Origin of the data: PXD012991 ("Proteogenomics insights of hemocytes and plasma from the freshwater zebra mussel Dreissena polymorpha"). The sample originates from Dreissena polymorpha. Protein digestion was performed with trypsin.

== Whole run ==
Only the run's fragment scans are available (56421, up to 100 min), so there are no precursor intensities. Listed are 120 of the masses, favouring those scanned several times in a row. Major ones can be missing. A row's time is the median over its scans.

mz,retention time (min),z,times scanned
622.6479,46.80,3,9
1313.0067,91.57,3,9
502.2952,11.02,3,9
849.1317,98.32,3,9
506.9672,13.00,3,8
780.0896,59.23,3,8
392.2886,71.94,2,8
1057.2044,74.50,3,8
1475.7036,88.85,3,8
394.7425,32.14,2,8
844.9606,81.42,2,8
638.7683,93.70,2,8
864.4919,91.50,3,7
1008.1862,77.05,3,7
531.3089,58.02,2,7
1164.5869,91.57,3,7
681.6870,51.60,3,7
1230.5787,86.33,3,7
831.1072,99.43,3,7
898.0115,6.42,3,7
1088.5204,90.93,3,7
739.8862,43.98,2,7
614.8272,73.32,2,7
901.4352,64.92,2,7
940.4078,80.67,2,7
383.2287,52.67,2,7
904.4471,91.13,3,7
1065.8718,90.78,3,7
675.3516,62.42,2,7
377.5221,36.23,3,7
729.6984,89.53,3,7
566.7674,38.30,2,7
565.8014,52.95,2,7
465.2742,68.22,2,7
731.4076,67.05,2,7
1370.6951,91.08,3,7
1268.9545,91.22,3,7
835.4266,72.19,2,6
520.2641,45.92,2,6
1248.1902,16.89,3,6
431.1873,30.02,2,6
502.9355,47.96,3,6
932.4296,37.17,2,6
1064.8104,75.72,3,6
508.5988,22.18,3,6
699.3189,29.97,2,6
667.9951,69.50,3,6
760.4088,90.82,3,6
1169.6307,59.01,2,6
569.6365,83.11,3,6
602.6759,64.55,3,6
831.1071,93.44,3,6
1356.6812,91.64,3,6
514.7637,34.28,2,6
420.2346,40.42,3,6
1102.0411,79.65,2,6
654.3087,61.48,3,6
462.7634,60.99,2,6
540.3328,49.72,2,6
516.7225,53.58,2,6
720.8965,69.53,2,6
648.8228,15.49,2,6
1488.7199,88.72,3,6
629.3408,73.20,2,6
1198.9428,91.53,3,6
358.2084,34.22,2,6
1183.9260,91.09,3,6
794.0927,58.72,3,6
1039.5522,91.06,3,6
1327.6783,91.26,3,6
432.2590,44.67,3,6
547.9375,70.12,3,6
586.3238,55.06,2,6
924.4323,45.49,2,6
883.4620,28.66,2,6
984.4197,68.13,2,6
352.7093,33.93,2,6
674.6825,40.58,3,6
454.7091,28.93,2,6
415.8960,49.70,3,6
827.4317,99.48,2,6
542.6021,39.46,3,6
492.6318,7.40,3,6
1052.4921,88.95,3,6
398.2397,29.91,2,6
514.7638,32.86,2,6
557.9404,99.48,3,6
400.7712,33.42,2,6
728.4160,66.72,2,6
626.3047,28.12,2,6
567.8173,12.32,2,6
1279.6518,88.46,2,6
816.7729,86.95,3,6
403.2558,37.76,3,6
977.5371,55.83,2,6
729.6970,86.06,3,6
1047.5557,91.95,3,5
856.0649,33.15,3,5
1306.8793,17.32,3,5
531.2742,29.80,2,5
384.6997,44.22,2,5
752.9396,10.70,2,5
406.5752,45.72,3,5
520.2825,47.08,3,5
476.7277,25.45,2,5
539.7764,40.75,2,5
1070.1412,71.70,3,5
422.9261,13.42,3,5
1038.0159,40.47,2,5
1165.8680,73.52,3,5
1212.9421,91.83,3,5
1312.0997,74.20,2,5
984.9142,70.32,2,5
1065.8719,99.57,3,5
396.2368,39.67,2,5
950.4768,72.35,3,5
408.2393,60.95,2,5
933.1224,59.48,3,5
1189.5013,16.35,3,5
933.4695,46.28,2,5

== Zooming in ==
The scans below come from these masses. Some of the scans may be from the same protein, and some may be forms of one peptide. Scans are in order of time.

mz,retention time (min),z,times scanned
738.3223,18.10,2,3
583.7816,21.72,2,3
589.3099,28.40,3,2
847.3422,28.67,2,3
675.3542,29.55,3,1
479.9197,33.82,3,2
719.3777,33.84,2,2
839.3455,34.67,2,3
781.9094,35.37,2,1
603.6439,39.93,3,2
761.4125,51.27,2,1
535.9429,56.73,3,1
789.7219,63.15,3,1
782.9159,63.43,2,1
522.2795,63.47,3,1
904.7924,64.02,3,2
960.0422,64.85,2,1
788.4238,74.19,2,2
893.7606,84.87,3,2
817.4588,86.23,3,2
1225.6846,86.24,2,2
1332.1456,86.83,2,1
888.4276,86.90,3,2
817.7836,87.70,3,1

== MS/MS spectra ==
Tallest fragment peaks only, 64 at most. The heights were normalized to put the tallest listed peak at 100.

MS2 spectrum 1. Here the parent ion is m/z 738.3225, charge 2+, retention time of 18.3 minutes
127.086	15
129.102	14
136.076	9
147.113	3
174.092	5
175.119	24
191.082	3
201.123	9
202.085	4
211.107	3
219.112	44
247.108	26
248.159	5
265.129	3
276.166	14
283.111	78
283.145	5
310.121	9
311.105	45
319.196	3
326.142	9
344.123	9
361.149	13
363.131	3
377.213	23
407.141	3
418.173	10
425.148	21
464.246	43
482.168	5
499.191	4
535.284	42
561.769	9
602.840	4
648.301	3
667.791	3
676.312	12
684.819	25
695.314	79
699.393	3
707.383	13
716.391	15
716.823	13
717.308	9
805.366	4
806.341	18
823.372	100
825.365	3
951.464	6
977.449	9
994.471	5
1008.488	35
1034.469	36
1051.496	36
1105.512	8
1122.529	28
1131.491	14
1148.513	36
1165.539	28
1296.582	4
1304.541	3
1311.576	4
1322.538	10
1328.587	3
Sequence: M(+15.99)YNGK(+43.01)QC(+57.02)ASTTR
Posterior probability: 90%
Protein: Cellulase (DPMN_050895, A0A9D4HNF6)
Peak annotations:
- imm. Y, 136.076
- y1, 175.119
- b2-CH4SO, 247.108
- y2, 276.166
- a2, 283.111
- b2, 311.105
- b3-CH4SO, 361.149
- y3, 377.213
- b3-H2O, 407.141
- b4-CH4SO, 418.173
- b3, 425.148
- y4, 464.246
- b4, 482.168
- y5, 535.284
- y6, 695.314
- y7-H2O, 805.366
- y7-NH3, 806.341
- y7, 823.372
- y8-NH3, 977.449
- y8, 994.471
- y9-NH3, 1034.469
- y9, 1051.496
- y10-NH3, 1148.513
- y10, 1165.539
- y11-NH3, 1311.576
- y11, 1328.587

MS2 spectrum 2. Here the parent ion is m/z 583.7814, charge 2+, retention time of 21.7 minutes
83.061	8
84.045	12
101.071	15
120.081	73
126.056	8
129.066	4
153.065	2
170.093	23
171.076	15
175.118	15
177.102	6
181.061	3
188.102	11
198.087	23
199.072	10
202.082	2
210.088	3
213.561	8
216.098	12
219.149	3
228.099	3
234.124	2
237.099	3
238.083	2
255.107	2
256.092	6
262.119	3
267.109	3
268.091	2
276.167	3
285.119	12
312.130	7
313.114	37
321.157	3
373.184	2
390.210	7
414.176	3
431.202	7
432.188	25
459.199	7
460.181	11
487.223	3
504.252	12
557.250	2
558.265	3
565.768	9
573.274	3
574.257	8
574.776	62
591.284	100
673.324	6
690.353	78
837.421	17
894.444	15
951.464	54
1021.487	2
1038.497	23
Sequence: QSGGFVSNNTR
Posterior probability: 99%
Protein: Uncharacterized protein (DPMN_194090, A0A9D3Y3I4)
Peak annotations:
- imm. Q-NH3, 84.045
- a1, 101.071
- imm. F, 120.081
- y1, 175.118
- a2, 188.102
- b2-H2O, 198.087
- b2-NH3, 199.072
- internal SN, 202.082
- b2, 216.098
- b3-H2O, 255.107
- b3-NH3, 256.092
- internal GGF, 262.119
- y2, 276.167
- b4-H2O, 312.130
- b4-NH3, 313.114
- y3-NH3, 373.184
- y3, 390.210
- b5-H2O, 459.199
- b5-NH3, 460.181
- y4-NH3, 487.223
- y4, 504.252
- b6-H2O, 558.265
- y5-H2O, 573.274
- y5-NH3, 574.257
- parent-H2O++, 574.776
- y5, 591.284
- y6-NH3, 673.324
- y6, 690.353
- y7, 837.421
- y8, 894.444
- y9, 951.464
- y10, 1038.497

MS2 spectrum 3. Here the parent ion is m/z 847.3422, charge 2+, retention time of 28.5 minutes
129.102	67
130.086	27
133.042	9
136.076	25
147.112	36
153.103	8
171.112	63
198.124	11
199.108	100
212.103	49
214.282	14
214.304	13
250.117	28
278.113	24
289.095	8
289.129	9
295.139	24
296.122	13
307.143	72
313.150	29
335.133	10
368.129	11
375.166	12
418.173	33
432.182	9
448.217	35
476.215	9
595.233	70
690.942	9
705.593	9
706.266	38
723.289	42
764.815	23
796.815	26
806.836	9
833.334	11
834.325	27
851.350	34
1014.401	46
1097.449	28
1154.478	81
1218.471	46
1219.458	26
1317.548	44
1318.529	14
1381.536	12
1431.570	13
Sequence: TPNYGM(+15.99)YQQC(+57.02)QC(+57.02)K
Posterior probability: 99%
Protein: Cellulase (DPMN_050895, A0A9D4HNF6)
Peak annotations:
- y1-H2O, 129.102
- y1-NH3, 130.086
- imm. C(cam), 133.042
- imm. Y, 136.076
- y1, 147.112
- a2, 171.112
- b2, 199.108
- internal PN, 212.103
- internal NY-CO, 250.117
- internal NY, 278.113
- internal QC(+57.02), 289.095
- b3-H2O, 295.139
- b3-NH3, 296.122
- y2, 307.143
- b3, 313.150
- internal NYG, 335.133
- internal YGM(+15.99), 368.129
- internal PNY, 375.166
- y3-NH3, 418.173
- a4, 448.217
- b4, 476.215
- y4, 595.233
- y5-NH3, 706.266
- y5, 723.289
- y12-CH4SO++, 764.815
- y12++, 796.815
- y6-NH3, 834.325
- y6, 851.350
- y7, 1014.401
- y8-CH4SO, 1097.449
- y9-CH4SO, 1154.478
- y9, 1218.471
- y10, 1381.536
- y11-CH4SO, 1431.570

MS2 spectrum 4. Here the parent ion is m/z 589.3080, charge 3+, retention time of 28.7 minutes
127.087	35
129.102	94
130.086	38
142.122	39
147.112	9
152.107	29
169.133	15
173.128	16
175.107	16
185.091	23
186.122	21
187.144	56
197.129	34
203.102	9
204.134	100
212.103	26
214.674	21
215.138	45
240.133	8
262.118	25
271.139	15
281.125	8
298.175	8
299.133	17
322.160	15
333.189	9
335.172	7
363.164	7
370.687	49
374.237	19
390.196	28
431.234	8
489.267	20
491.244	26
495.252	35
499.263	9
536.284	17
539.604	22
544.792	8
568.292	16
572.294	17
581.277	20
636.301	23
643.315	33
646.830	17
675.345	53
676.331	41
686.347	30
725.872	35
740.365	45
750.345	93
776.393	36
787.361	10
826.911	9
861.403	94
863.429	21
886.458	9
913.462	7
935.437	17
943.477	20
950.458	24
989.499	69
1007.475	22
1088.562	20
Sequence: LTTTGGFVKGQGGATGEGK
Posterior probability: 99%
Protein: Cellulase (DPMN_050895, A0A9D4HNF6)
Peak annotations:
- y1-H2O, 129.102
- y1-NH3, 130.086
- y1, 147.112
- internal TT-CO, 175.107
- internal TT-H2O, 185.091
- y2-H2O, 186.122
- a2, 187.144
- b2-H2O, 197.129
- internal TT, 203.102
- y2, 204.134
- b2, 215.138
- internal GGF, 262.118
- b3-H2O, 298.175
- internal TGGF, 363.164
- y4, 390.196
- y5, 491.244
- y11++, 495.252
- y12++, 544.792
- y14++, 646.830
- y15++, 675.345
- y8, 676.331
- y16++, 725.872
- y17++, 776.393
- y9-NH3, 787.361
- y18++, 826.911
- y10, 861.403
- y11, 989.499
- y12, 1088.562

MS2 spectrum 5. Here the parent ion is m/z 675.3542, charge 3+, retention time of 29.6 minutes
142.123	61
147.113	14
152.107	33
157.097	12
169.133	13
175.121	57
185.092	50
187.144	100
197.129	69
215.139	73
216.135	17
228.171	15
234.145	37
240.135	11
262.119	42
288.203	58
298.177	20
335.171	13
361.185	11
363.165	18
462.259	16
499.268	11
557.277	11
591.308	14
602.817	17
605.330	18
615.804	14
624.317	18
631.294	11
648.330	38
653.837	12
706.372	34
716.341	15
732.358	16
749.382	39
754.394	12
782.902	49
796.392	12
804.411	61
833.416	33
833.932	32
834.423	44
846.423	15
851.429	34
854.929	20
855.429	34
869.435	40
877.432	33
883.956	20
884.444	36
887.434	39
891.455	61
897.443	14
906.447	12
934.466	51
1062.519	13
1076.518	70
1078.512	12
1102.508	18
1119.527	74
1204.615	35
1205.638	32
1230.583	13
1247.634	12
Relative to scan 4, the neutral mass is about 258.14 Da heavier. The peaks in common include that scan's b2 and y1. Moved by the same mass: that scan's y4 to 648.330 (y6 here), y5 to 749.382 (y7 here), y8 to 934.466 (y10 here), y10 to 1119.527 (y12 here), y11 to 1247.634 (y13 here).
Sequence: LTTTGGFVKGQGGATGEGK(+43.01)SK
Posterior probability: 90%
Protein: Cellulase (DPMN_050895, A0A9D4HNF6)
Peak annotations:
- y1, 147.113
- a2, 187.144
- b2-H2O, 197.129
- b2, 215.139
- y2-H2O, 216.135
- internal VK, 228.171
- y2, 234.145
- internal GGF, 262.119
- b3-H2O, 298.177
- internal GGFV, 361.185
- internal TGGF, 363.165
- y4, 462.259
- y5, 591.308
- b13++, 602.817
- y13-NH3++, 615.804
- y13++, 624.317
- y6-NH3, 631.294
- y6, 648.330
- y7-NH3, 732.358
- y7, 749.382
- y17++, 804.411
- y18-NH3++, 846.423
- y18++, 854.929
- y18++ isotope, 855.429
- y9, 877.432
- b19-NH3++, 887.434
- y10, 934.466
- y11, 1062.519
- y12-NH3, 1102.508
- y12, 1119.527
- b13, 1204.615
- y13-NH3, 1230.583
- y13, 1247.634

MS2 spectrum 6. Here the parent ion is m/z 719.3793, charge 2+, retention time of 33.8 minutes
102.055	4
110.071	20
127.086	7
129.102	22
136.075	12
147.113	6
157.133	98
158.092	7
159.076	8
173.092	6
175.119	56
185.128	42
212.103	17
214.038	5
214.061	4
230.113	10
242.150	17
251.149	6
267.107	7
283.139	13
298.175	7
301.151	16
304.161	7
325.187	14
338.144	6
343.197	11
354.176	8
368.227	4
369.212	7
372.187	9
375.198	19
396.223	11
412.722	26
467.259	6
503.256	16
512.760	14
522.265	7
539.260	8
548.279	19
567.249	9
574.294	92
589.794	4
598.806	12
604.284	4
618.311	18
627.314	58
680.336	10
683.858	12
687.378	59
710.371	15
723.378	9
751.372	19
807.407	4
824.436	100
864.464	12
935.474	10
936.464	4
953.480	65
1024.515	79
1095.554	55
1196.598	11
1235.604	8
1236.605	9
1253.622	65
Sequence: AIGTAAEHIAQAER
Posterior probability: 99%
Protein: Uncharacterized protein (DPMN_194090, A0A9D3Y3I4)
Peak annotations:
- imm. E, 102.055
- imm. H, 110.071
- a2, 157.133
- y1-NH3, 158.092
- internal GT, 159.076
- internal TA, 173.092
- y1, 175.119
- b2, 185.128
- internal GTA-H2O, 212.103
- internal GTA, 230.113
- b3, 242.150
- internal HI, 251.149
- internal EH, 267.107
- internal GTAA, 301.151
- y2, 304.161
- b4-H2O, 325.187
- internal AEH, 338.144
- b4, 343.197
- y3, 375.198
- b5-H2O, 396.223
- y7++, 412.722
- b6-H2O, 467.259
- y4, 503.256
- y9++, 512.760
- y10++, 548.279
- y5, 574.294
- y11-H2O++, 589.794
- y11++, 598.806
- y12-H2O++, 618.311
- y12++, 627.314
- y13++, 683.858
- y6, 687.378
- parent-H2O++, 710.371
- a8, 723.378
- b8, 751.372
- y7-NH3, 807.407
- y7, 824.436
- b9, 864.464
- y8-H2O, 935.474
- y8, 953.480
- y9, 1024.515
- y10, 1095.554
- y11, 1196.598
- y12-H2O, 1235.604
- y12-NH3, 1236.605
- y12, 1253.622

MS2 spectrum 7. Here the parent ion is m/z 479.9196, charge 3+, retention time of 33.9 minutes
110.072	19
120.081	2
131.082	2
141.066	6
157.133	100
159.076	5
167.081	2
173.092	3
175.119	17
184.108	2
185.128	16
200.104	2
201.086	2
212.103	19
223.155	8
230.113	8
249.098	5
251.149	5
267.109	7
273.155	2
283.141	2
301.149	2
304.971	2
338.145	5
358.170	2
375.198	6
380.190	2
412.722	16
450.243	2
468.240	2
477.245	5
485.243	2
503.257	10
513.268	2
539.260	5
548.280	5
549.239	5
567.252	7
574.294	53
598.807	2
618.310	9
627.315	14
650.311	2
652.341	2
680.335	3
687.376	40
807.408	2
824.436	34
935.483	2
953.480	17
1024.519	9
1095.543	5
The same neutral mass as scan 6, in a different charge state and at about the same time. Shared peaks include scan 6's y6, y7, y7++, y8, y9, y10++, y11++ and y12++.
Sequence: AIGTAAEHIAQAER
Posterior probability: 99%
Protein: Uncharacterized protein (DPMN_194090, A0A9D3Y3I4)
Peak annotations:
- imm. H, 110.072
- internal GT-CO, 131.082
- internal GT-H2O, 141.066
- a2, 157.133
- internal GT, 159.076
- internal TA, 173.092
- y1, 175.119
- b2, 185.128
- internal AQ, 200.104
- internal AE, 201.086
- internal GTA-H2O, 212.103
- internal HI-CO, 223.155
- internal GTA, 230.113
- internal EH-H2O, 249.098
- internal HI, 251.149
- internal EH, 267.109
- internal GTAA, 301.149
- internal AEH, 338.145
- y3-NH3, 358.170
- y3, 375.198
- internal EHI, 380.190
- y7++, 412.722
- internal HIAQ, 450.243
- y8-H2O++, 468.240
- y8++, 477.245
- y4-H2O, 485.243
- y4, 503.257
- y10++, 548.280
- y5, 574.294
- y11++, 598.807
- y12-H2O++, 618.310
- y12++, 627.315
- y6, 687.376
- y7-NH3, 807.408
- y7, 824.436
- y8, 953.480
- y9, 1024.519

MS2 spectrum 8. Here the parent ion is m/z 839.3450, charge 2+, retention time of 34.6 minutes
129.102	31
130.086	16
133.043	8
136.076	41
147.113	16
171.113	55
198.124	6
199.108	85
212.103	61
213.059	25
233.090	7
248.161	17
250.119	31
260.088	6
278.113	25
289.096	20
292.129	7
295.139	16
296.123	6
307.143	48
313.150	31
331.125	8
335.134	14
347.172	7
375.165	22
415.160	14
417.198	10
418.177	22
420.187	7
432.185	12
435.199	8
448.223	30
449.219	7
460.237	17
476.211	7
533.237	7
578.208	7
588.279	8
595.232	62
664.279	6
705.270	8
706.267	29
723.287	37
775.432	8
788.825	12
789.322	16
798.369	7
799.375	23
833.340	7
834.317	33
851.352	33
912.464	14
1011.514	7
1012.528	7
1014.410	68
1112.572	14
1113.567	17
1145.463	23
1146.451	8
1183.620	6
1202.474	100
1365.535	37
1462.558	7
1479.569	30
Relative to scan 3, the neutral mass is about 15.99 Da lighter. Recurring here: scan 3's b3, b4, y1, y2, y4, y5, y6 and y7. Moved by the same mass, divided by the ion's charge: that scan's y9 to 1202.474, y10 to 1365.535, y12++ to 788.825.
Sequence: TPNYGMYQQC(+57.02)QC(+57.02)K
Posterior probability: 99%
Protein: Cellulase (DPMN_050895, A0A9D4HNF6)
Peak annotations:
- y1-H2O, 129.102
- y1-NH3, 130.086
- imm. C(cam), 133.043
- imm. Y, 136.076
- y1, 147.113
- a2, 171.113
- b2, 199.108
- internal PN, 212.103
- internal NY-CO, 250.119
- internal NY, 278.113
- internal QC(+57.02), 289.096
- internal YQ, 292.129
- b3-H2O, 295.139
- b3-NH3, 296.123
- y2, 307.143
- b3, 313.150
- internal NYG, 335.134
- internal PNY, 375.165
- y3-NH3, 418.177
- internal YQQ, 420.187
- internal PNYG, 432.185
- y3, 435.199
- b4, 476.211
- b5, 533.237
- y4-NH3, 578.208
- y4, 595.232
- b6, 664.279
- y5-NH3, 706.267
- y5, 723.287
- y12++, 788.825
- y12++ isotope, 789.322
- y6-NH3, 834.317
- y6, 851.352
- y7, 1014.410
- y8, 1145.463
- y9, 1202.474
- y10, 1365.535
- y11-NH3, 1462.558
- y11, 1479.569

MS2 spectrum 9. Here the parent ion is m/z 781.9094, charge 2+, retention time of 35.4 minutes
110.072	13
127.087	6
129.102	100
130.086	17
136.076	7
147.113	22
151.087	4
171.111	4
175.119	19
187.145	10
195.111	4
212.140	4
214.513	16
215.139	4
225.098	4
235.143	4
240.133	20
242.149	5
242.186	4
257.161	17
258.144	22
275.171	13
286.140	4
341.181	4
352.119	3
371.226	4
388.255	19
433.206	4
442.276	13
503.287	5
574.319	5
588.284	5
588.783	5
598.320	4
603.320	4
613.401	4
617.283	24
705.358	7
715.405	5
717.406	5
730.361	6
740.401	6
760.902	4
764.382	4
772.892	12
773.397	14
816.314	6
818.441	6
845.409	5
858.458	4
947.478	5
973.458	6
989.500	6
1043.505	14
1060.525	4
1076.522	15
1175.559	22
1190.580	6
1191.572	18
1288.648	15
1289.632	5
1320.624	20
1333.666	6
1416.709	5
Sequence: KTEKEELMADLQK
Posterior probability: 99%
Protein: Uncharacterized protein (DPMN_056791, A0A9D4CV33)
Peak annotations:
- y1-H2O, 129.102
- y1-NH3, 130.086
- y1, 147.113
- b2-H2O, 212.140
- y2-H2O, 257.161
- y2-NH3, 258.144
- y2, 275.171
- b3-H2O, 341.181
- y3-NH3, 371.226
- y3, 388.255
- y4, 503.287
- y5, 574.319
- b10++, 588.284
- b10++ isotope, 588.783
- b5-H2O, 598.320
- y6, 705.358
- parent-H2O++, 772.892
- parent-NH3++, 773.397
- y7, 818.441
- b7, 858.458
- y8, 947.478
- b8, 989.500
- b9-NH3, 1043.505
- b9, 1060.525
- y9, 1076.522
- b10, 1175.559
- b11, 1288.648
- y11, 1333.666
- b12, 1416.709

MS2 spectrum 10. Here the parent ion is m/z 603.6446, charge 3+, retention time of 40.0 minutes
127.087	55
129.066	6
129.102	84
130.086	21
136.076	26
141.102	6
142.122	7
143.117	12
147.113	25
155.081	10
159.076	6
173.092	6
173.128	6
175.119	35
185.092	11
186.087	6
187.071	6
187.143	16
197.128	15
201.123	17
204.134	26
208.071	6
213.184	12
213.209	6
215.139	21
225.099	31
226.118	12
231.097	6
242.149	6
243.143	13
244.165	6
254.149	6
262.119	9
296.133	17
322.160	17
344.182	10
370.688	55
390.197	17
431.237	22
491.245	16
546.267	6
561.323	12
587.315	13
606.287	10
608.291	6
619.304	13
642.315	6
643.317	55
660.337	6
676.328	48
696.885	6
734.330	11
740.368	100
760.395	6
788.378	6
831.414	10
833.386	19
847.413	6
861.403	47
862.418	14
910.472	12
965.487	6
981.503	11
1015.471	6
Sequence: LTTTGGFVK(+43.01)GQGGATGEGK
Posterior probability: 40%
Protein: Cellulase (DPMN_050895, A0A9D4HNF6), if the peptide is right
Peak annotations:
- y1-H2O, 129.102
- y1-NH3, 130.086
- y1, 147.113
- internal GGA, 186.087
- a2, 187.143
- b2-H2O, 197.128
- y2, 204.134
- b2, 215.139
- internal GGF, 262.119
- y4, 390.197
- y5, 491.245
- y7, 619.304
- b7-H2O, 660.337
- y8, 676.328
- y10, 861.403
- y11-NH3, 1015.471

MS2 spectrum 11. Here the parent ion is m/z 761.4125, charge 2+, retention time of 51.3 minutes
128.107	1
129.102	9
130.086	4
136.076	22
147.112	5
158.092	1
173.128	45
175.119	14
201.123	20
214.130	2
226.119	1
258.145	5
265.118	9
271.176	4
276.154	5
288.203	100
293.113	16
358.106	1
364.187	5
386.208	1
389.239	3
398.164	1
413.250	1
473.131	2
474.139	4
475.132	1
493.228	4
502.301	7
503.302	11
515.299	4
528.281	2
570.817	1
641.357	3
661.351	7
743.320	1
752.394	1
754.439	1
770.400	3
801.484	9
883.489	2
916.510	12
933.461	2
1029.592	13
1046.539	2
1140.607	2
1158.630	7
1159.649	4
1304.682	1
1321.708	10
Sequence: TVYELDGNKLLEK
Posterior probability: 99%
Protein: Uncharacterized protein (DPMN_194090, A0A9D3Y3I4)
Peak annotations:
- y1-H2O, 129.102
- y1-NH3, 130.086
- imm. Y, 136.076
- y1, 147.112
- a2, 173.128
- b2, 201.123
- y2-H2O, 258.145
- internal YE-CO, 265.118
- y2, 276.154
- internal YE, 293.113
- b3, 364.187
- y3, 389.239
- internal GNKL, 413.250
- b4, 493.228
- y9++, 515.299
- y10-H2O++, 570.817
- y11++, 661.351
- y7, 801.484
- y8, 916.510
- y9, 1029.592
- y10, 1158.630
- y11-NH3, 1304.682
- y11, 1321.708

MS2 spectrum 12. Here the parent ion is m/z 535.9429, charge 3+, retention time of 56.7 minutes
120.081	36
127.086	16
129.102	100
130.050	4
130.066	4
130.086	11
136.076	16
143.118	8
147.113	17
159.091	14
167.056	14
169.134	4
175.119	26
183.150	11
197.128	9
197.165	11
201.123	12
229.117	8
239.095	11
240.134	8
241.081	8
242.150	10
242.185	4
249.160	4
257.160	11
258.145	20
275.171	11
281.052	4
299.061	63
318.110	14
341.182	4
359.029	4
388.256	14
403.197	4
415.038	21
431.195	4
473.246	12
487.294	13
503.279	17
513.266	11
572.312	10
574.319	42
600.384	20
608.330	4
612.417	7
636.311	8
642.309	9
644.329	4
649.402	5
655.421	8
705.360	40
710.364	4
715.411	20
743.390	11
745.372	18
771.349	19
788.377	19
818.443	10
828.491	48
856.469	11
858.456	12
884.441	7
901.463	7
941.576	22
Against scan 9, the neutral mass is about 43.00 Da heavier. Recurring here: that scan's y1, y2, y3, y4, y5, y6 and y7. Shifted by that mass: that scan's b7 to 901.463.
Sequence: KTEK(+43.01)EELMADLQK
Posterior probability: 85%
Protein: Uncharacterized protein (DPMN_056791, A0A9D4CV33)
Peak annotations:
- y1-H2O, 129.102
- y1-NH3, 130.086
- y1, 147.113
- y2-H2O, 257.160
- y2-NH3, 258.145
- y2, 275.171
- internal MAD, 318.110
- b3-H2O, 341.182
- y3, 388.256
- internal LMAD, 431.195
- y4, 503.279
- b4-NH3, 513.266
- y5, 574.319
- b5-NH3, 642.309
- y6, 705.360
- b6-NH3, 771.349
- b6, 788.377
- y7, 818.443
- b7-NH3, 884.441
- b7, 901.463

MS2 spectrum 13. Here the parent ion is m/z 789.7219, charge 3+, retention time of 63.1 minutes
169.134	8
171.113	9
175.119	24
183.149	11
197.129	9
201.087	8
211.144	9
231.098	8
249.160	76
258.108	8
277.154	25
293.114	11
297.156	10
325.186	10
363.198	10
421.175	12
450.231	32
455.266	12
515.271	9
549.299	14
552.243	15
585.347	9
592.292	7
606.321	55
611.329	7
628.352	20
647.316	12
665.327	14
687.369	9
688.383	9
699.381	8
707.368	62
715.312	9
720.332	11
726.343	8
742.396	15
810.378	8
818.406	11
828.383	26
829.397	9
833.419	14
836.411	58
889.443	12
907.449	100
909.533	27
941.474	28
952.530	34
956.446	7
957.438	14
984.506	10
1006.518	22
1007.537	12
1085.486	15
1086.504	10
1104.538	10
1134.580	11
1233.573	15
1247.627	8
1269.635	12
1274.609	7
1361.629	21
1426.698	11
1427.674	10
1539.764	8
Sequence: YLEGN(+0.98)HLIYEQVAETGVSSTR
Posterior probability: 95%
Protein: Uncharacterized protein (DPMN_194090, A0A9D3Y3I4)
Peak annotations:
- internal VA, 171.113
- y1, 175.119
- internal AE, 201.087
- internal ET, 231.098
- a2, 249.160
- internal EQ, 258.108
- b2, 277.154
- internal YE, 293.114
- y3, 363.198
- internal YEQ, 421.175
- y4, 450.231
- y5, 549.299
- y6, 606.321
- y7, 707.368
- b6, 715.312
- b7-H2O, 810.378
- y8-H2O, 818.406
- b7, 828.383
- y8, 836.411
- y9-H2O, 889.443
- y9, 907.449
- b8, 941.474
- y10, 1006.518
- b9, 1104.538
- y11, 1134.580
- b10, 1233.573
- b11, 1361.629
- y14, 1539.764

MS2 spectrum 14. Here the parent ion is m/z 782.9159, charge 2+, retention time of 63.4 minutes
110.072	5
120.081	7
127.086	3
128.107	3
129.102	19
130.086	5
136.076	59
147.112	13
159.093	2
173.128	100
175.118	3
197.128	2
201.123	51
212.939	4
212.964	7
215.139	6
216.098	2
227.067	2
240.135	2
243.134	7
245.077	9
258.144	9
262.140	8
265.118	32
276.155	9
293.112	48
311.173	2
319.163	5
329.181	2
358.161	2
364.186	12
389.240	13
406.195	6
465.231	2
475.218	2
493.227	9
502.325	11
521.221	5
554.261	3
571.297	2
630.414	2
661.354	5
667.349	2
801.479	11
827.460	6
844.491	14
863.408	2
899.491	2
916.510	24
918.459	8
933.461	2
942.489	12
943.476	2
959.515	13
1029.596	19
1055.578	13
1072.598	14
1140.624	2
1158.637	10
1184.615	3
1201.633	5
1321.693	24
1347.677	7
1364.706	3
Against scan 11, this peptide measures about 43.01 Da heavier. The peaks in common include that scan's b2, b3, b4, y1, y2 and y3. Moved by the same mass: that scan's y7 to 844.491, y8 to 959.515, y9 to 1072.598, y10 to 1201.633, y11 to 1364.706.
Sequence: TVYELDGNK(+43.01)LLEK
Posterior probability: 85%
Protein: Uncharacterized protein (DPMN_194090, A0A9D3Y3I4)
Peak annotations:
- y1-H2O, 129.102
- y1-NH3, 130.086
- imm. Y, 136.076
- y1, 147.112
- a2, 173.128
- b2, 201.123
- internal EL-CO, 215.139
- internal EL, 243.134
- y2-H2O, 258.144
- internal YE-CO, 265.118
- y2, 276.155
- internal YE, 293.112
- internal ELD, 358.161
- b3, 364.186
- y3, 389.240
- internal YEL, 406.195
- a4, 465.231
- b4-H2O, 475.218
- b4, 493.227
- y4, 502.325
- internal YELD, 521.221
- y7-NH3, 827.460
- y7, 844.491
- y8-NH3, 942.489
- y8, 959.515
- y9-NH3, 1055.578
- y9, 1072.598
- y10-NH3, 1184.615
- y10, 1201.633
- y11-NH3, 1347.677
- y11, 1364.706

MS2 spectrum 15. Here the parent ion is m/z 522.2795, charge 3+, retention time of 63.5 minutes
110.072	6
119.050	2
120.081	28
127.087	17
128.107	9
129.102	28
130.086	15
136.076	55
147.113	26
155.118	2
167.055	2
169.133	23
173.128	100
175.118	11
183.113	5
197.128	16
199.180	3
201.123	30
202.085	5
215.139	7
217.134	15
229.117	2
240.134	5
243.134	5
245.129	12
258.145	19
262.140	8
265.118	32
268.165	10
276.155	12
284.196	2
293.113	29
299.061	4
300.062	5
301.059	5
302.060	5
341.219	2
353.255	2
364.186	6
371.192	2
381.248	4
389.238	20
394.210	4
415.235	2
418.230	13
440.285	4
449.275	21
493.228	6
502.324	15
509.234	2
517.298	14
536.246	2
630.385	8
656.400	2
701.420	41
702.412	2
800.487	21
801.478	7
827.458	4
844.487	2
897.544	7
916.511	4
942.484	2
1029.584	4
The same neutral mass as scan 14, at another charge and at about the same time. Recurring here: scan 14's b2, b3, b4, y1, y2, y3, y4 and y7.
Sequence: TVYELDGNK(+43.01)LLEK
Posterior probability: 90%
Protein: Uncharacterized protein (DPMN_194090, A0A9D3Y3I4)
Peak annotations:
- y1-H2O, 129.102
- y1-NH3, 130.086
- imm. Y, 136.076
- y1, 147.113
- a2, 173.128
- b2-H2O, 183.113
- b2, 201.123
- internal EL-CO, 215.139
- internal LD, 229.117
- internal EL, 243.134
- y2-H2O, 258.145
- internal YE-CO, 265.118
- y2, 276.155
- internal YE, 293.113
- b3, 364.186
- y3, 389.238
- b4, 493.228
- y4, 502.324
- y5-NH3, 656.400
- y7-NH3, 827.458
- y7, 844.487
- y8-NH3, 942.484

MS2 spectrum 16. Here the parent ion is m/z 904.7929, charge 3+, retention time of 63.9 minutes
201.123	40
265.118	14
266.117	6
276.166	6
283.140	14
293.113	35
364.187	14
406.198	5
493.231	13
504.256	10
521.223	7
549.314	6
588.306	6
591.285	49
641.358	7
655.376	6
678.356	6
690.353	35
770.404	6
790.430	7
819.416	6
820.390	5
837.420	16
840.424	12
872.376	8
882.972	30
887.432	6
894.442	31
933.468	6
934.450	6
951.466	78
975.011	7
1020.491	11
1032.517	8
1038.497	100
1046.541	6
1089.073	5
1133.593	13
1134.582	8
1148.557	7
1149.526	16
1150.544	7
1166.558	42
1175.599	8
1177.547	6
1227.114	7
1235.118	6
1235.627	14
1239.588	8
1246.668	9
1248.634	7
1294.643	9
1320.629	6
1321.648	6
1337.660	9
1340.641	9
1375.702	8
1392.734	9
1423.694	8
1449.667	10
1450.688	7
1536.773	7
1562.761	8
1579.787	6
Against scan 14, this peptide measures about 1147.54 Da heavier. The peaks in common include scan 14's b2, b3 and b4.
Sequence: TVYELDGNKLLEK(+43.01)QSGGFVSNNTR
Posterior probability: 90%
Protein: Uncharacterized protein (DPMN_194090, A0A9D3Y3I4)
Peak annotations:
- b2, 201.123
- internal YE-CO, 265.118
- y2, 276.166
- internal YE, 293.113
- b3, 364.187
- internal YEL, 406.198
- b4, 493.231
- y4, 504.256
- internal YELD, 521.223
- b5-H2O, 588.306
- y5, 591.285
- y6, 690.353
- y7-H2O, 819.416
- y7-NH3, 820.390
- y7, 837.420
- y8, 894.442
- y9-NH3, 934.450
- y9, 951.466
- b9, 1020.491
- y10, 1038.497
- b10, 1133.593
- y11-H2O, 1148.557
- y11-NH3, 1149.526
- y11, 1166.558
- b11, 1246.668
- y12-NH3, 1320.629
- y12, 1337.660
- b12, 1375.702
- y13-NH3, 1449.667
- y14-NH3, 1562.761
- y14, 1579.787

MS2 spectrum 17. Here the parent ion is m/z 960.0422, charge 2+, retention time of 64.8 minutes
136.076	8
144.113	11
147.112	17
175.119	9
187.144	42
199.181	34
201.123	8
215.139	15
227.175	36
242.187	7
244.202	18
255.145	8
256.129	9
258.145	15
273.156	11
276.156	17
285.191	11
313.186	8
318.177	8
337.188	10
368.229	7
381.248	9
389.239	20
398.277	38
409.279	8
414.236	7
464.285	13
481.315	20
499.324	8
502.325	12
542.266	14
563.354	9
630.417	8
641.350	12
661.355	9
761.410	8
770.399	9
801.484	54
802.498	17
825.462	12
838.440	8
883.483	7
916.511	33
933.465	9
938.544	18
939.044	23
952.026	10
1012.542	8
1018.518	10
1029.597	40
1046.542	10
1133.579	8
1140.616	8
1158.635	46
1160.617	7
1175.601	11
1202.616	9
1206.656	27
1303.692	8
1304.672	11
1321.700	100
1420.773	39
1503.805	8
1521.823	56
Relative to scan 14, the neutral mass is about 354.25 Da heavier. The peaks in common include scan 14's y1, y2, y3 and y4.
Sequence: ILK(+43.01)TVYELDGNKLLEK
Posterior probability: 90%
Protein: Uncharacterized protein (DPMN_194090, A0A9D3Y3I4)
Peak annotations:
- imm. Y, 136.076
- y1, 147.112
- a2, 199.181
- internal TV, 201.123
- b2, 227.175
- internal KL, 242.187
- internal K(+43.01)T-H2O, 255.145
- y2-H2O, 258.145
- internal K(+43.01)T, 273.156
- y2, 276.156
- internal LK(+43.01), 285.191
- b3-NH3, 381.248
- y3, 389.239
- b3, 398.277
- b4-H2O, 481.315
- b4, 499.324
- y4, 502.325
- y5, 630.417
- y11++, 661.355
- y13++, 761.410
- y7, 801.484
- y14-NH3++, 838.440
- y8, 916.511
- y9, 1029.597
- y10-H2O, 1140.616
- y10, 1158.635
- y11-H2O, 1303.692
- y11-NH3, 1304.672
- y11, 1321.700
- y12, 1420.773
- y13-H2O, 1503.805
- y13, 1521.823

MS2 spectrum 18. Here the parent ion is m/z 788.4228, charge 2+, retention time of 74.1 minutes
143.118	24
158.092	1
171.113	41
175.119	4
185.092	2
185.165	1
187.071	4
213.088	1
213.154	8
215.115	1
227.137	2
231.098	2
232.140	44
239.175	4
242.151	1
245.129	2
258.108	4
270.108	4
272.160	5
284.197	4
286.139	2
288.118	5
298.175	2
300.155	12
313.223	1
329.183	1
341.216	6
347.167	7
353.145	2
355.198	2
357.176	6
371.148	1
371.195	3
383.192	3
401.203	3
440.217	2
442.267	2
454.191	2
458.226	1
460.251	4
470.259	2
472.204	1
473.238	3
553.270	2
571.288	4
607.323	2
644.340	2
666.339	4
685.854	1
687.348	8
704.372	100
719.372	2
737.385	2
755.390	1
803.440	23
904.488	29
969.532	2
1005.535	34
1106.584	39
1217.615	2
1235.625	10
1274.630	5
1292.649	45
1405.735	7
Sequence: AVIGETTTVPFLDGR
Posterior probability: 99%
Protein: Uncharacterized protein (DPMN_194090, A0A9D3Y3I4)
Peak annotations:
- a2, 143.118
- y1-NH3, 158.092
- b2, 171.113
- y1, 175.119
- internal GE, 187.071
- internal ET-H2O, 213.088
- y2-NH3, 215.115
- internal ET, 231.098
- y2, 232.140
- internal PF, 245.129
- internal GET-H2O, 270.108
- b3, 284.197
- internal LDG, 286.139
- internal GET, 288.118
- internal TVP, 298.175
- internal IGE, 300.155
- a4, 313.223
- b4, 341.216
- y3, 347.167
- internal IGET, 401.203
- a5, 442.267
- y4, 460.251
- b5, 470.259
- internal PFLD, 473.238
- y5, 607.323
- y6-NH3, 687.348
- y6, 704.372
- b8-H2O, 755.390
- y7, 803.440
- y8, 904.488
- b10, 969.532
- y9, 1005.535
- y10, 1106.584
- y11-H2O, 1217.615
- y11, 1235.625
- y12-H2O, 1274.630
- y12, 1292.649
- y13, 1405.735

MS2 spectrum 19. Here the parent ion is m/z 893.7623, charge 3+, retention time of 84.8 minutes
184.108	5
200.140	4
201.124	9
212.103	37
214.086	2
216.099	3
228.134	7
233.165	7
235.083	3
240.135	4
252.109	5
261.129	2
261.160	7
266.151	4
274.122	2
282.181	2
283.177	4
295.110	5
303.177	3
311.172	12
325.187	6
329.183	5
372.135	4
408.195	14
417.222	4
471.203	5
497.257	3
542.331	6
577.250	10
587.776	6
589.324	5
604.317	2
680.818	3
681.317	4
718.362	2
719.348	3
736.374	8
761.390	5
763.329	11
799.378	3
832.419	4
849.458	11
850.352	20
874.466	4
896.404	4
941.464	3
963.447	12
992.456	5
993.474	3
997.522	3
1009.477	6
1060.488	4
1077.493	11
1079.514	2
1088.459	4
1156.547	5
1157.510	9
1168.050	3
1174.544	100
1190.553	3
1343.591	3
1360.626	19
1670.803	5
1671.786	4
Sequence: IFM(+15.99)ITNLC(+57.02)PNVWPNLSWC(+57.02)NQR
Posterior probability: 99%
Protein: Cellulase (DPMN_050895, A0A9D4HNF6)
Peak annotations:
- internal PN-CO, 184.108
- internal NL-CO, 200.140
- internal LS, 201.124
- internal PN, 212.103
- internal TN, 216.099
- internal NL, 228.134
- a2, 233.165
- internal M(+15.99)I, 261.129
- b2, 261.160
- internal LC(+57.02), 274.122
- internal FM(+15.99), 295.110
- y2, 303.177
- internal PNV, 311.172
- internal PNL, 325.187
- internal ITN, 329.183
- internal C(+57.02)PN, 372.135
- b3, 408.195
- y3, 417.222
- internal C(+57.02)PNV, 471.203
- y4, 577.250
- y9++, 587.776
- b5-H2O, 604.317
- y10++, 680.818
- y10++ isotope, 681.317
- b6-H2O, 718.362
- b6-NH3, 719.348
- b6, 736.374
- y5, 763.329
- b7-NH3, 832.419
- b7, 849.458
- y6, 850.352
- y7, 963.447
- b8-NH3, 992.456
- b8, 1009.477
- y8, 1077.493
- y9-H2O, 1156.547
- y9-NH3, 1157.510
- y9, 1174.544
- y10-NH3, 1343.591
- y10, 1360.626
- y13, 1670.803

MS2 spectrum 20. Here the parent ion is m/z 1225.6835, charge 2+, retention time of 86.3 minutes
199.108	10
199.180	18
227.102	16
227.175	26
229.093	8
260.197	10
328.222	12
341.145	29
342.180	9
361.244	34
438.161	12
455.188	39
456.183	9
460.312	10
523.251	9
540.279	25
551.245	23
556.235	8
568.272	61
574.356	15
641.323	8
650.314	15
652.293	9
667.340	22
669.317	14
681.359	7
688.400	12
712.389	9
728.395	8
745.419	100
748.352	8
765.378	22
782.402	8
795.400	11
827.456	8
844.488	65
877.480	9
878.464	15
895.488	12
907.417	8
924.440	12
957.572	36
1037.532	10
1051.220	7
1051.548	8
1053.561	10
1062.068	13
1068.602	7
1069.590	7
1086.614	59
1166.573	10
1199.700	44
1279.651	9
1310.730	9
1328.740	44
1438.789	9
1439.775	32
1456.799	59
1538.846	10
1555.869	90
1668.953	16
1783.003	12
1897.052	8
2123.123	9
Sequence: LLTPENNIVQEIEIVGNNVTLK
Posterior probability: 99%
Protein: Uncharacterized protein (DPMN_194090, A0A9D3Y3I4)
Peak annotations:
- internal TP, 199.108
- a2, 199.180
- internal PE, 227.102
- b2, 227.175
- internal NN, 229.093
- y2, 260.197
- b3, 328.222
- internal PEN, 341.145
- y3, 361.244
- internal PENN, 455.188
- y4, 460.312
- internal PENNI, 568.272
- y5, 574.356
- internal PENNIV, 667.340
- y6, 688.400
- y7-NH3, 728.395
- y7, 745.419
- b7-NH3, 765.378
- b7, 782.402
- y8-NH3, 827.456
- y8, 844.488
- b8-H2O, 877.480
- b8-NH3, 878.464
- b8, 895.488
- y9, 957.572
- y19-NH3++, 1053.561
- y19++, 1062.068
- y10-H2O, 1068.602
- y10-NH3, 1069.590
- y10, 1086.614
- y11, 1199.700
- y12-H2O, 1310.730
- y12, 1328.740
- y13-H2O, 1438.789
- y13-NH3, 1439.775
- y13, 1456.799
- y14-NH3, 1538.846
- y14, 1555.869
- y15, 1668.953
- y16, 1783.003
- y17, 1897.052
- y19, 2123.123

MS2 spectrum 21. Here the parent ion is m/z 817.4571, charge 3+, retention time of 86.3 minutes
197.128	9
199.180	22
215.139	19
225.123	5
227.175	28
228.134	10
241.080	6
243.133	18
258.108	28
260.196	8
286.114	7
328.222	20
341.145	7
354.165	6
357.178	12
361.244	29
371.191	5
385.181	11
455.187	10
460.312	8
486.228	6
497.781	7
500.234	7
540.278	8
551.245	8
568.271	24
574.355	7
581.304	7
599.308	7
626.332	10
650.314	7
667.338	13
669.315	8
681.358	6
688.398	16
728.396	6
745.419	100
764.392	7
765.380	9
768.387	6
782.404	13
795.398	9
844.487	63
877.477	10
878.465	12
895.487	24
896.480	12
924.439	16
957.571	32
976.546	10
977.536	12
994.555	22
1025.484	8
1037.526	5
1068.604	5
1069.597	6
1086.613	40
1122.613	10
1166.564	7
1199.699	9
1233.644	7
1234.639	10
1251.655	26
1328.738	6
Same neutral mass as scan 20, at another charge and at about the same time. The peaks in common include scan 20's y5, y6, y7, y8, y9, y10, y11 and y12.
Sequence: LLTPENNIVQEIEIVGNNVTLK
Posterior probability: 99%
Protein: Uncharacterized protein (DPMN_194090, A0A9D3Y3I4)
Peak annotations:
- internal LT-H2O, 197.128
- a2, 199.180
- internal LT, 215.139
- internal EI-H2O, 225.123
- b2, 227.175
- internal NI, 228.134
- internal EI, 243.133
- internal QE, 258.108
- y2, 260.196
- internal GNN, 286.114
- b3, 328.222
- internal PEN, 341.145
- internal VQE, 357.178
- y3, 361.244
- internal QEI, 371.191
- internal VGNN, 385.181
- internal PENN, 455.187
- y4, 460.312
- internal QEIE, 500.234
- internal PENNI, 568.271
- y5, 574.355
- internal PENNIV, 667.338
- y6, 688.398
- y7-NH3, 728.396
- y7, 745.419
- b7-H2O, 764.392
- b7-NH3, 765.380
- b7, 782.404
- y8, 844.487
- b8-H2O, 877.477
- b8-NH3, 878.465
- b8, 895.487
- y9, 957.571
- b9-H2O, 976.546
- b9-NH3, 977.536
- b9, 994.555
- y10-H2O, 1068.604
- y10, 1086.613
- b10, 1122.613
- y11, 1199.699
- b11-H2O, 1233.644
- b11-NH3, 1234.639
- b11, 1251.655
- y12, 1328.738

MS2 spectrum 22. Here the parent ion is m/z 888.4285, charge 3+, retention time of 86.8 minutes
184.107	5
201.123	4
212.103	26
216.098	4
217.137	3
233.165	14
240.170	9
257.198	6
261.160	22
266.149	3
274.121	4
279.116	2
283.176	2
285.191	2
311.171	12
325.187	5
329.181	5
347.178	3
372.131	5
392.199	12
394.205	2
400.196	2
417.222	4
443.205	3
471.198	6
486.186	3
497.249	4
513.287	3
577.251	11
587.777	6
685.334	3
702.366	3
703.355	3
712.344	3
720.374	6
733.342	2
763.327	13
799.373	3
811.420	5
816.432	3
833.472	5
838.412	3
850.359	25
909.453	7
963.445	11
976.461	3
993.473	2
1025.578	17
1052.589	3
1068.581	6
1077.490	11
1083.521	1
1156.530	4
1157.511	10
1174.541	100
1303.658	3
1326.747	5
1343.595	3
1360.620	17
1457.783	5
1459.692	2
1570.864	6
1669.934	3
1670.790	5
Against scan 19, the neutral mass is about 16.00 Da lighter. Shared peaks include that scan's y5, y6, y7, y8, y9, y9++, y10 and y13. Moved by the same mass: scan 19's b3 to 392.199, b6 to 720.374.
Sequence: IFMITNLC(+57.02)PNVWPNLSWC(+57.02)NQR
Posterior probability: 99%
Protein: Cellulase (DPMN_050895, A0A9D4HNF6)
Peak annotations:
- internal PN-CO, 184.107
- internal LS, 201.123
- internal PN, 212.103
- internal TN, 216.098
- a2, 233.165
- b2, 261.160
- internal LC(+57.02), 274.121
- internal FM, 279.116
- internal PNV, 311.171
- internal PNL, 325.187
- internal ITN, 329.181
- internal C(+57.02)PN, 372.131
- b3, 392.199
- y3-NH3, 400.196
- y3, 417.222
- internal C(+57.02)PNV, 471.198
- internal PNVW, 497.249
- y4, 577.251
- y9++, 587.777
- b6-H2O, 702.366
- b6-NH3, 703.355
- b6, 720.374
- y5, 763.327
- b7-NH3, 816.432
- y6, 850.359
- y7, 963.445
- b8-NH3, 976.461
- y8, 1077.490
- y9-H2O, 1156.530
- y9-NH3, 1157.511
- y9, 1174.541
- b11, 1303.658
- y10-NH3, 1343.595
- y10, 1360.620
- y11, 1459.692
- y13, 1670.790

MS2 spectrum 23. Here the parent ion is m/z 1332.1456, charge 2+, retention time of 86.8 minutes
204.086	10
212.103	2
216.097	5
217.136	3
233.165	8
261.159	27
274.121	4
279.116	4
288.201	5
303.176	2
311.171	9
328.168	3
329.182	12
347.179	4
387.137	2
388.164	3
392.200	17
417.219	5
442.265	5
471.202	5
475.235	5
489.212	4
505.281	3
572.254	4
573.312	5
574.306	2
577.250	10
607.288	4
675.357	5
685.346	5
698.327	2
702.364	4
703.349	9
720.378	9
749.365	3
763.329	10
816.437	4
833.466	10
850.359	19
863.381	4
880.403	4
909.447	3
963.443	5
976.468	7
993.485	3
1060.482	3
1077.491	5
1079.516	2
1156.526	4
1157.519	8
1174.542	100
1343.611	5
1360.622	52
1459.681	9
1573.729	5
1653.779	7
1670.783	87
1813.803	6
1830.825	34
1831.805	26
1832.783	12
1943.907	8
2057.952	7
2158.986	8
Same neutral mass as scan 22, in a different charge state and at about the same time. Shared peaks include scan 22's y5, y6, y7, y8, y9, y10, y11 and y13.
Sequence: IFMITNLC(+57.02)PNVWPNLSWC(+57.02)NQR
Posterior probability: 90%
Protein: Cellulase (DPMN_050895, A0A9D4HNF6)
Peak annotations:
- internal PN, 212.103
- internal TN, 216.097
- a2, 233.165
- b2, 261.159
- internal LC(+57.02), 274.121
- internal FM, 279.116
- y2, 303.176
- internal PNV, 311.171
- internal ITN, 329.182
- internal NLC(+57.02), 388.164
- b3, 392.200
- y3, 417.219
- internal ITNL, 442.265
- internal C(+57.02)PNV, 471.202
- internal TNLC(+57.02), 489.212
- b4, 505.281
- y4, 577.250
- b6-H2O, 702.364
- b6-NH3, 703.349
- b6, 720.378
- y5, 763.329
- b7-NH3, 816.437
- b7, 833.466
- y6, 850.359
- y7, 963.443
- b8-NH3, 976.468
- b8, 993.485
- y8, 1077.491
- y9-H2O, 1156.526
- y9-NH3, 1157.519
- y9, 1174.542
- y10-NH3, 1343.611
- y10, 1360.622
- y11, 1459.681
- y12, 1573.729
- y13-NH3, 1653.779
- y13, 1670.783
- y14-NH3, 1813.803
- y14, 1830.825
- y15, 1943.907
- y16, 2057.952
- y17, 2158.986

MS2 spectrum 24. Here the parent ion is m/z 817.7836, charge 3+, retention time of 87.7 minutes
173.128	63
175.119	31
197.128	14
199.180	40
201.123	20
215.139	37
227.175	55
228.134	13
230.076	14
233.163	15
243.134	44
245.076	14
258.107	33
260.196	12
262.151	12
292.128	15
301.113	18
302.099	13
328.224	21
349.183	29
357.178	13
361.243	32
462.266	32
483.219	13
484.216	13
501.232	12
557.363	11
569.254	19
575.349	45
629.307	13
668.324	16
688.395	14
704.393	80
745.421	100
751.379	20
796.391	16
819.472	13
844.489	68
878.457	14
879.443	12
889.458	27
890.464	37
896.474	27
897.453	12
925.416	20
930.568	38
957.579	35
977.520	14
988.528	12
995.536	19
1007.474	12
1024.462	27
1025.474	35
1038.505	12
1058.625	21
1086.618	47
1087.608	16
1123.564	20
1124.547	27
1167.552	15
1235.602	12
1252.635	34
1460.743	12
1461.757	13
Relative to scan 20, this peptide measures about 0.98 Da heavier. Shared peaks include that scan's b3, y2, y3, y6, y7, y8, y9 and y10. Moved by the same mass: scan 20's b8 to 896.474.
Sequence: LLTPEN(+0.98)NIVQEIEIVGNNVTLK
Posterior probability: 65%
Lower-ranked matches: LLTPENN(+0.98)IVQEIEIVGNNVTLK, probability 30%
Protein: Uncharacterized protein (DPMN_194090, A0A9D3Y3I4)
Peak annotations, taking the likeliest candidate:
- a2, 199.180
- b2, 227.175
- y2, 260.196
- b3, 328.224
- internal VQE, 357.178
- y3, 361.243
- internal PEN(+0.98)NI, 569.254
- internal PEN(+0.98)NIV, 668.324
- y6, 688.395
- y7, 745.421
- y8, 844.489
- b8-H2O, 878.457
- b8-NH3, 879.443
- b8, 896.474
- y9, 957.579
- b9-H2O, 977.520
- b9, 995.536
- y10, 1086.618
- b11-NH3, 1235.602
- b11, 1252.635

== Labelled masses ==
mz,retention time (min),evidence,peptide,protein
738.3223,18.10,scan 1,M(+15.99)YNGK(+43.01)QC(+57.02)ASTTR,Cellulase (A0A9D4HNF6)
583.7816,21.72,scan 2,QSGGFVSNNTR,Uncharacterized protein (A0A9D3Y3I4)
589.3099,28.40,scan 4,LTTTGGFVKGQGGATGEGK,Cellulase (A0A9D4HNF6)
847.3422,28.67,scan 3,TPNYGM(+15.99)YQQC(+57.02)QC(+57.02)K,Cellulase (A0A9D4HNF6)
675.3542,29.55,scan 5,LTTTGGFVKGQGGATGEGK(+43.01)SK,Cellulase (A0A9D4HNF6)
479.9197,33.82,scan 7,AIGTAAEHIAQAER,Uncharacterized protein (A0A9D3Y3I4)
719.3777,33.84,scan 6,AIGTAAEHIAQAER,Uncharacterized protein (A0A9D3Y3I4)
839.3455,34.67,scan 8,TPNYGMYQQC(+57.02)QC(+57.02)K,Cellulase (A0A9D4HNF6)
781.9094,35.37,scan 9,KTEKEELMADLQK,Uncharacterized protein (A0A9D4CV33)
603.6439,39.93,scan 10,LTTTGGFVK(+43.01)GQGGATGEGK (only a guess),"Cellulase (A0A9D4HNF6), if the peptide is right"
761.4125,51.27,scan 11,TVYELDGNKLLEK,Uncharacterized protein (A0A9D3Y3I4)
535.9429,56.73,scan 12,KTEK(+43.01)EELMADLQK,Uncharacterized protein (A0A9D4CV33)
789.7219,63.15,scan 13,YLEGN(+0.98)HLIYEQVAETGVSSTR,Uncharacterized protein (A0A9D3Y3I4)
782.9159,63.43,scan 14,TVYELDGNK(+43.01)LLEK,Uncharacterized protein (A0A9D3Y3I4)
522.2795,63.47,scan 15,TVYELDGNK(+43.01)LLEK,Uncharacterized protein (A0A9D3Y3I4)
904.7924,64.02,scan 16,TVYELDGNKLLEK(+43.01)QSGGFVSNNTR,Uncharacterized protein (A0A9D3Y3I4)
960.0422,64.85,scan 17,ILK(+43.01)TVYELDGNKLLEK,Uncharacterized protein (A0A9D3Y3I4)
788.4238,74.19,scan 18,AVIGETTTVPFLDGR,Uncharacterized protein (A0A9D3Y3I4)
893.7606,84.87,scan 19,IFM(+15.99)ITNLC(+57.02)PNVWPNLSWC(+57.02)NQR,Cellulase (A0A9D4HNF6)
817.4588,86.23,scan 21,LLTPENNIVQEIEIVGNNVTLK,Uncharacterized protein (A0A9D3Y3I4)
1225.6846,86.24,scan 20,LLTPENNIVQEIEIVGNNVTLK,Uncharacterized protein (A0A9D3Y3I4)
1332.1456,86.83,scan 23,IFMITNLC(+57.02)PNVWPNLSWC(+57.02)NQR,Cellulase (A0A9D4HNF6)
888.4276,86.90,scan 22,IFMITNLC(+57.02)PNVWPNLSWC(+57.02)NQR,Cellulase (A0A9D4HNF6)
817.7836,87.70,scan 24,LLTPEN(+0.98)NIVQEIEIVGNNVTLK (site uncertain),Uncharacterized protein (A0A9D3Y3I4)

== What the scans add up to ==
- Scans 1, 3, 4, 5, 8, 19, 22 and 23: 5 peptides of Cellulase (DPMN_050895, A0A9D4HNF6). These scans cover residues 29-40, 94-135 and 185-197 of its 206 residues. Scan 10 may belong here too.
- Scans 2, 6, 7, 11, 13, 14, 15, 16, 17, 18, 20, 21 and 24: 8 peptides of Uncharacterized protein (DPMN_194090, A0A9D3Y3I4). These scans cover residues 25-60 and 72-134 of its 139 residues.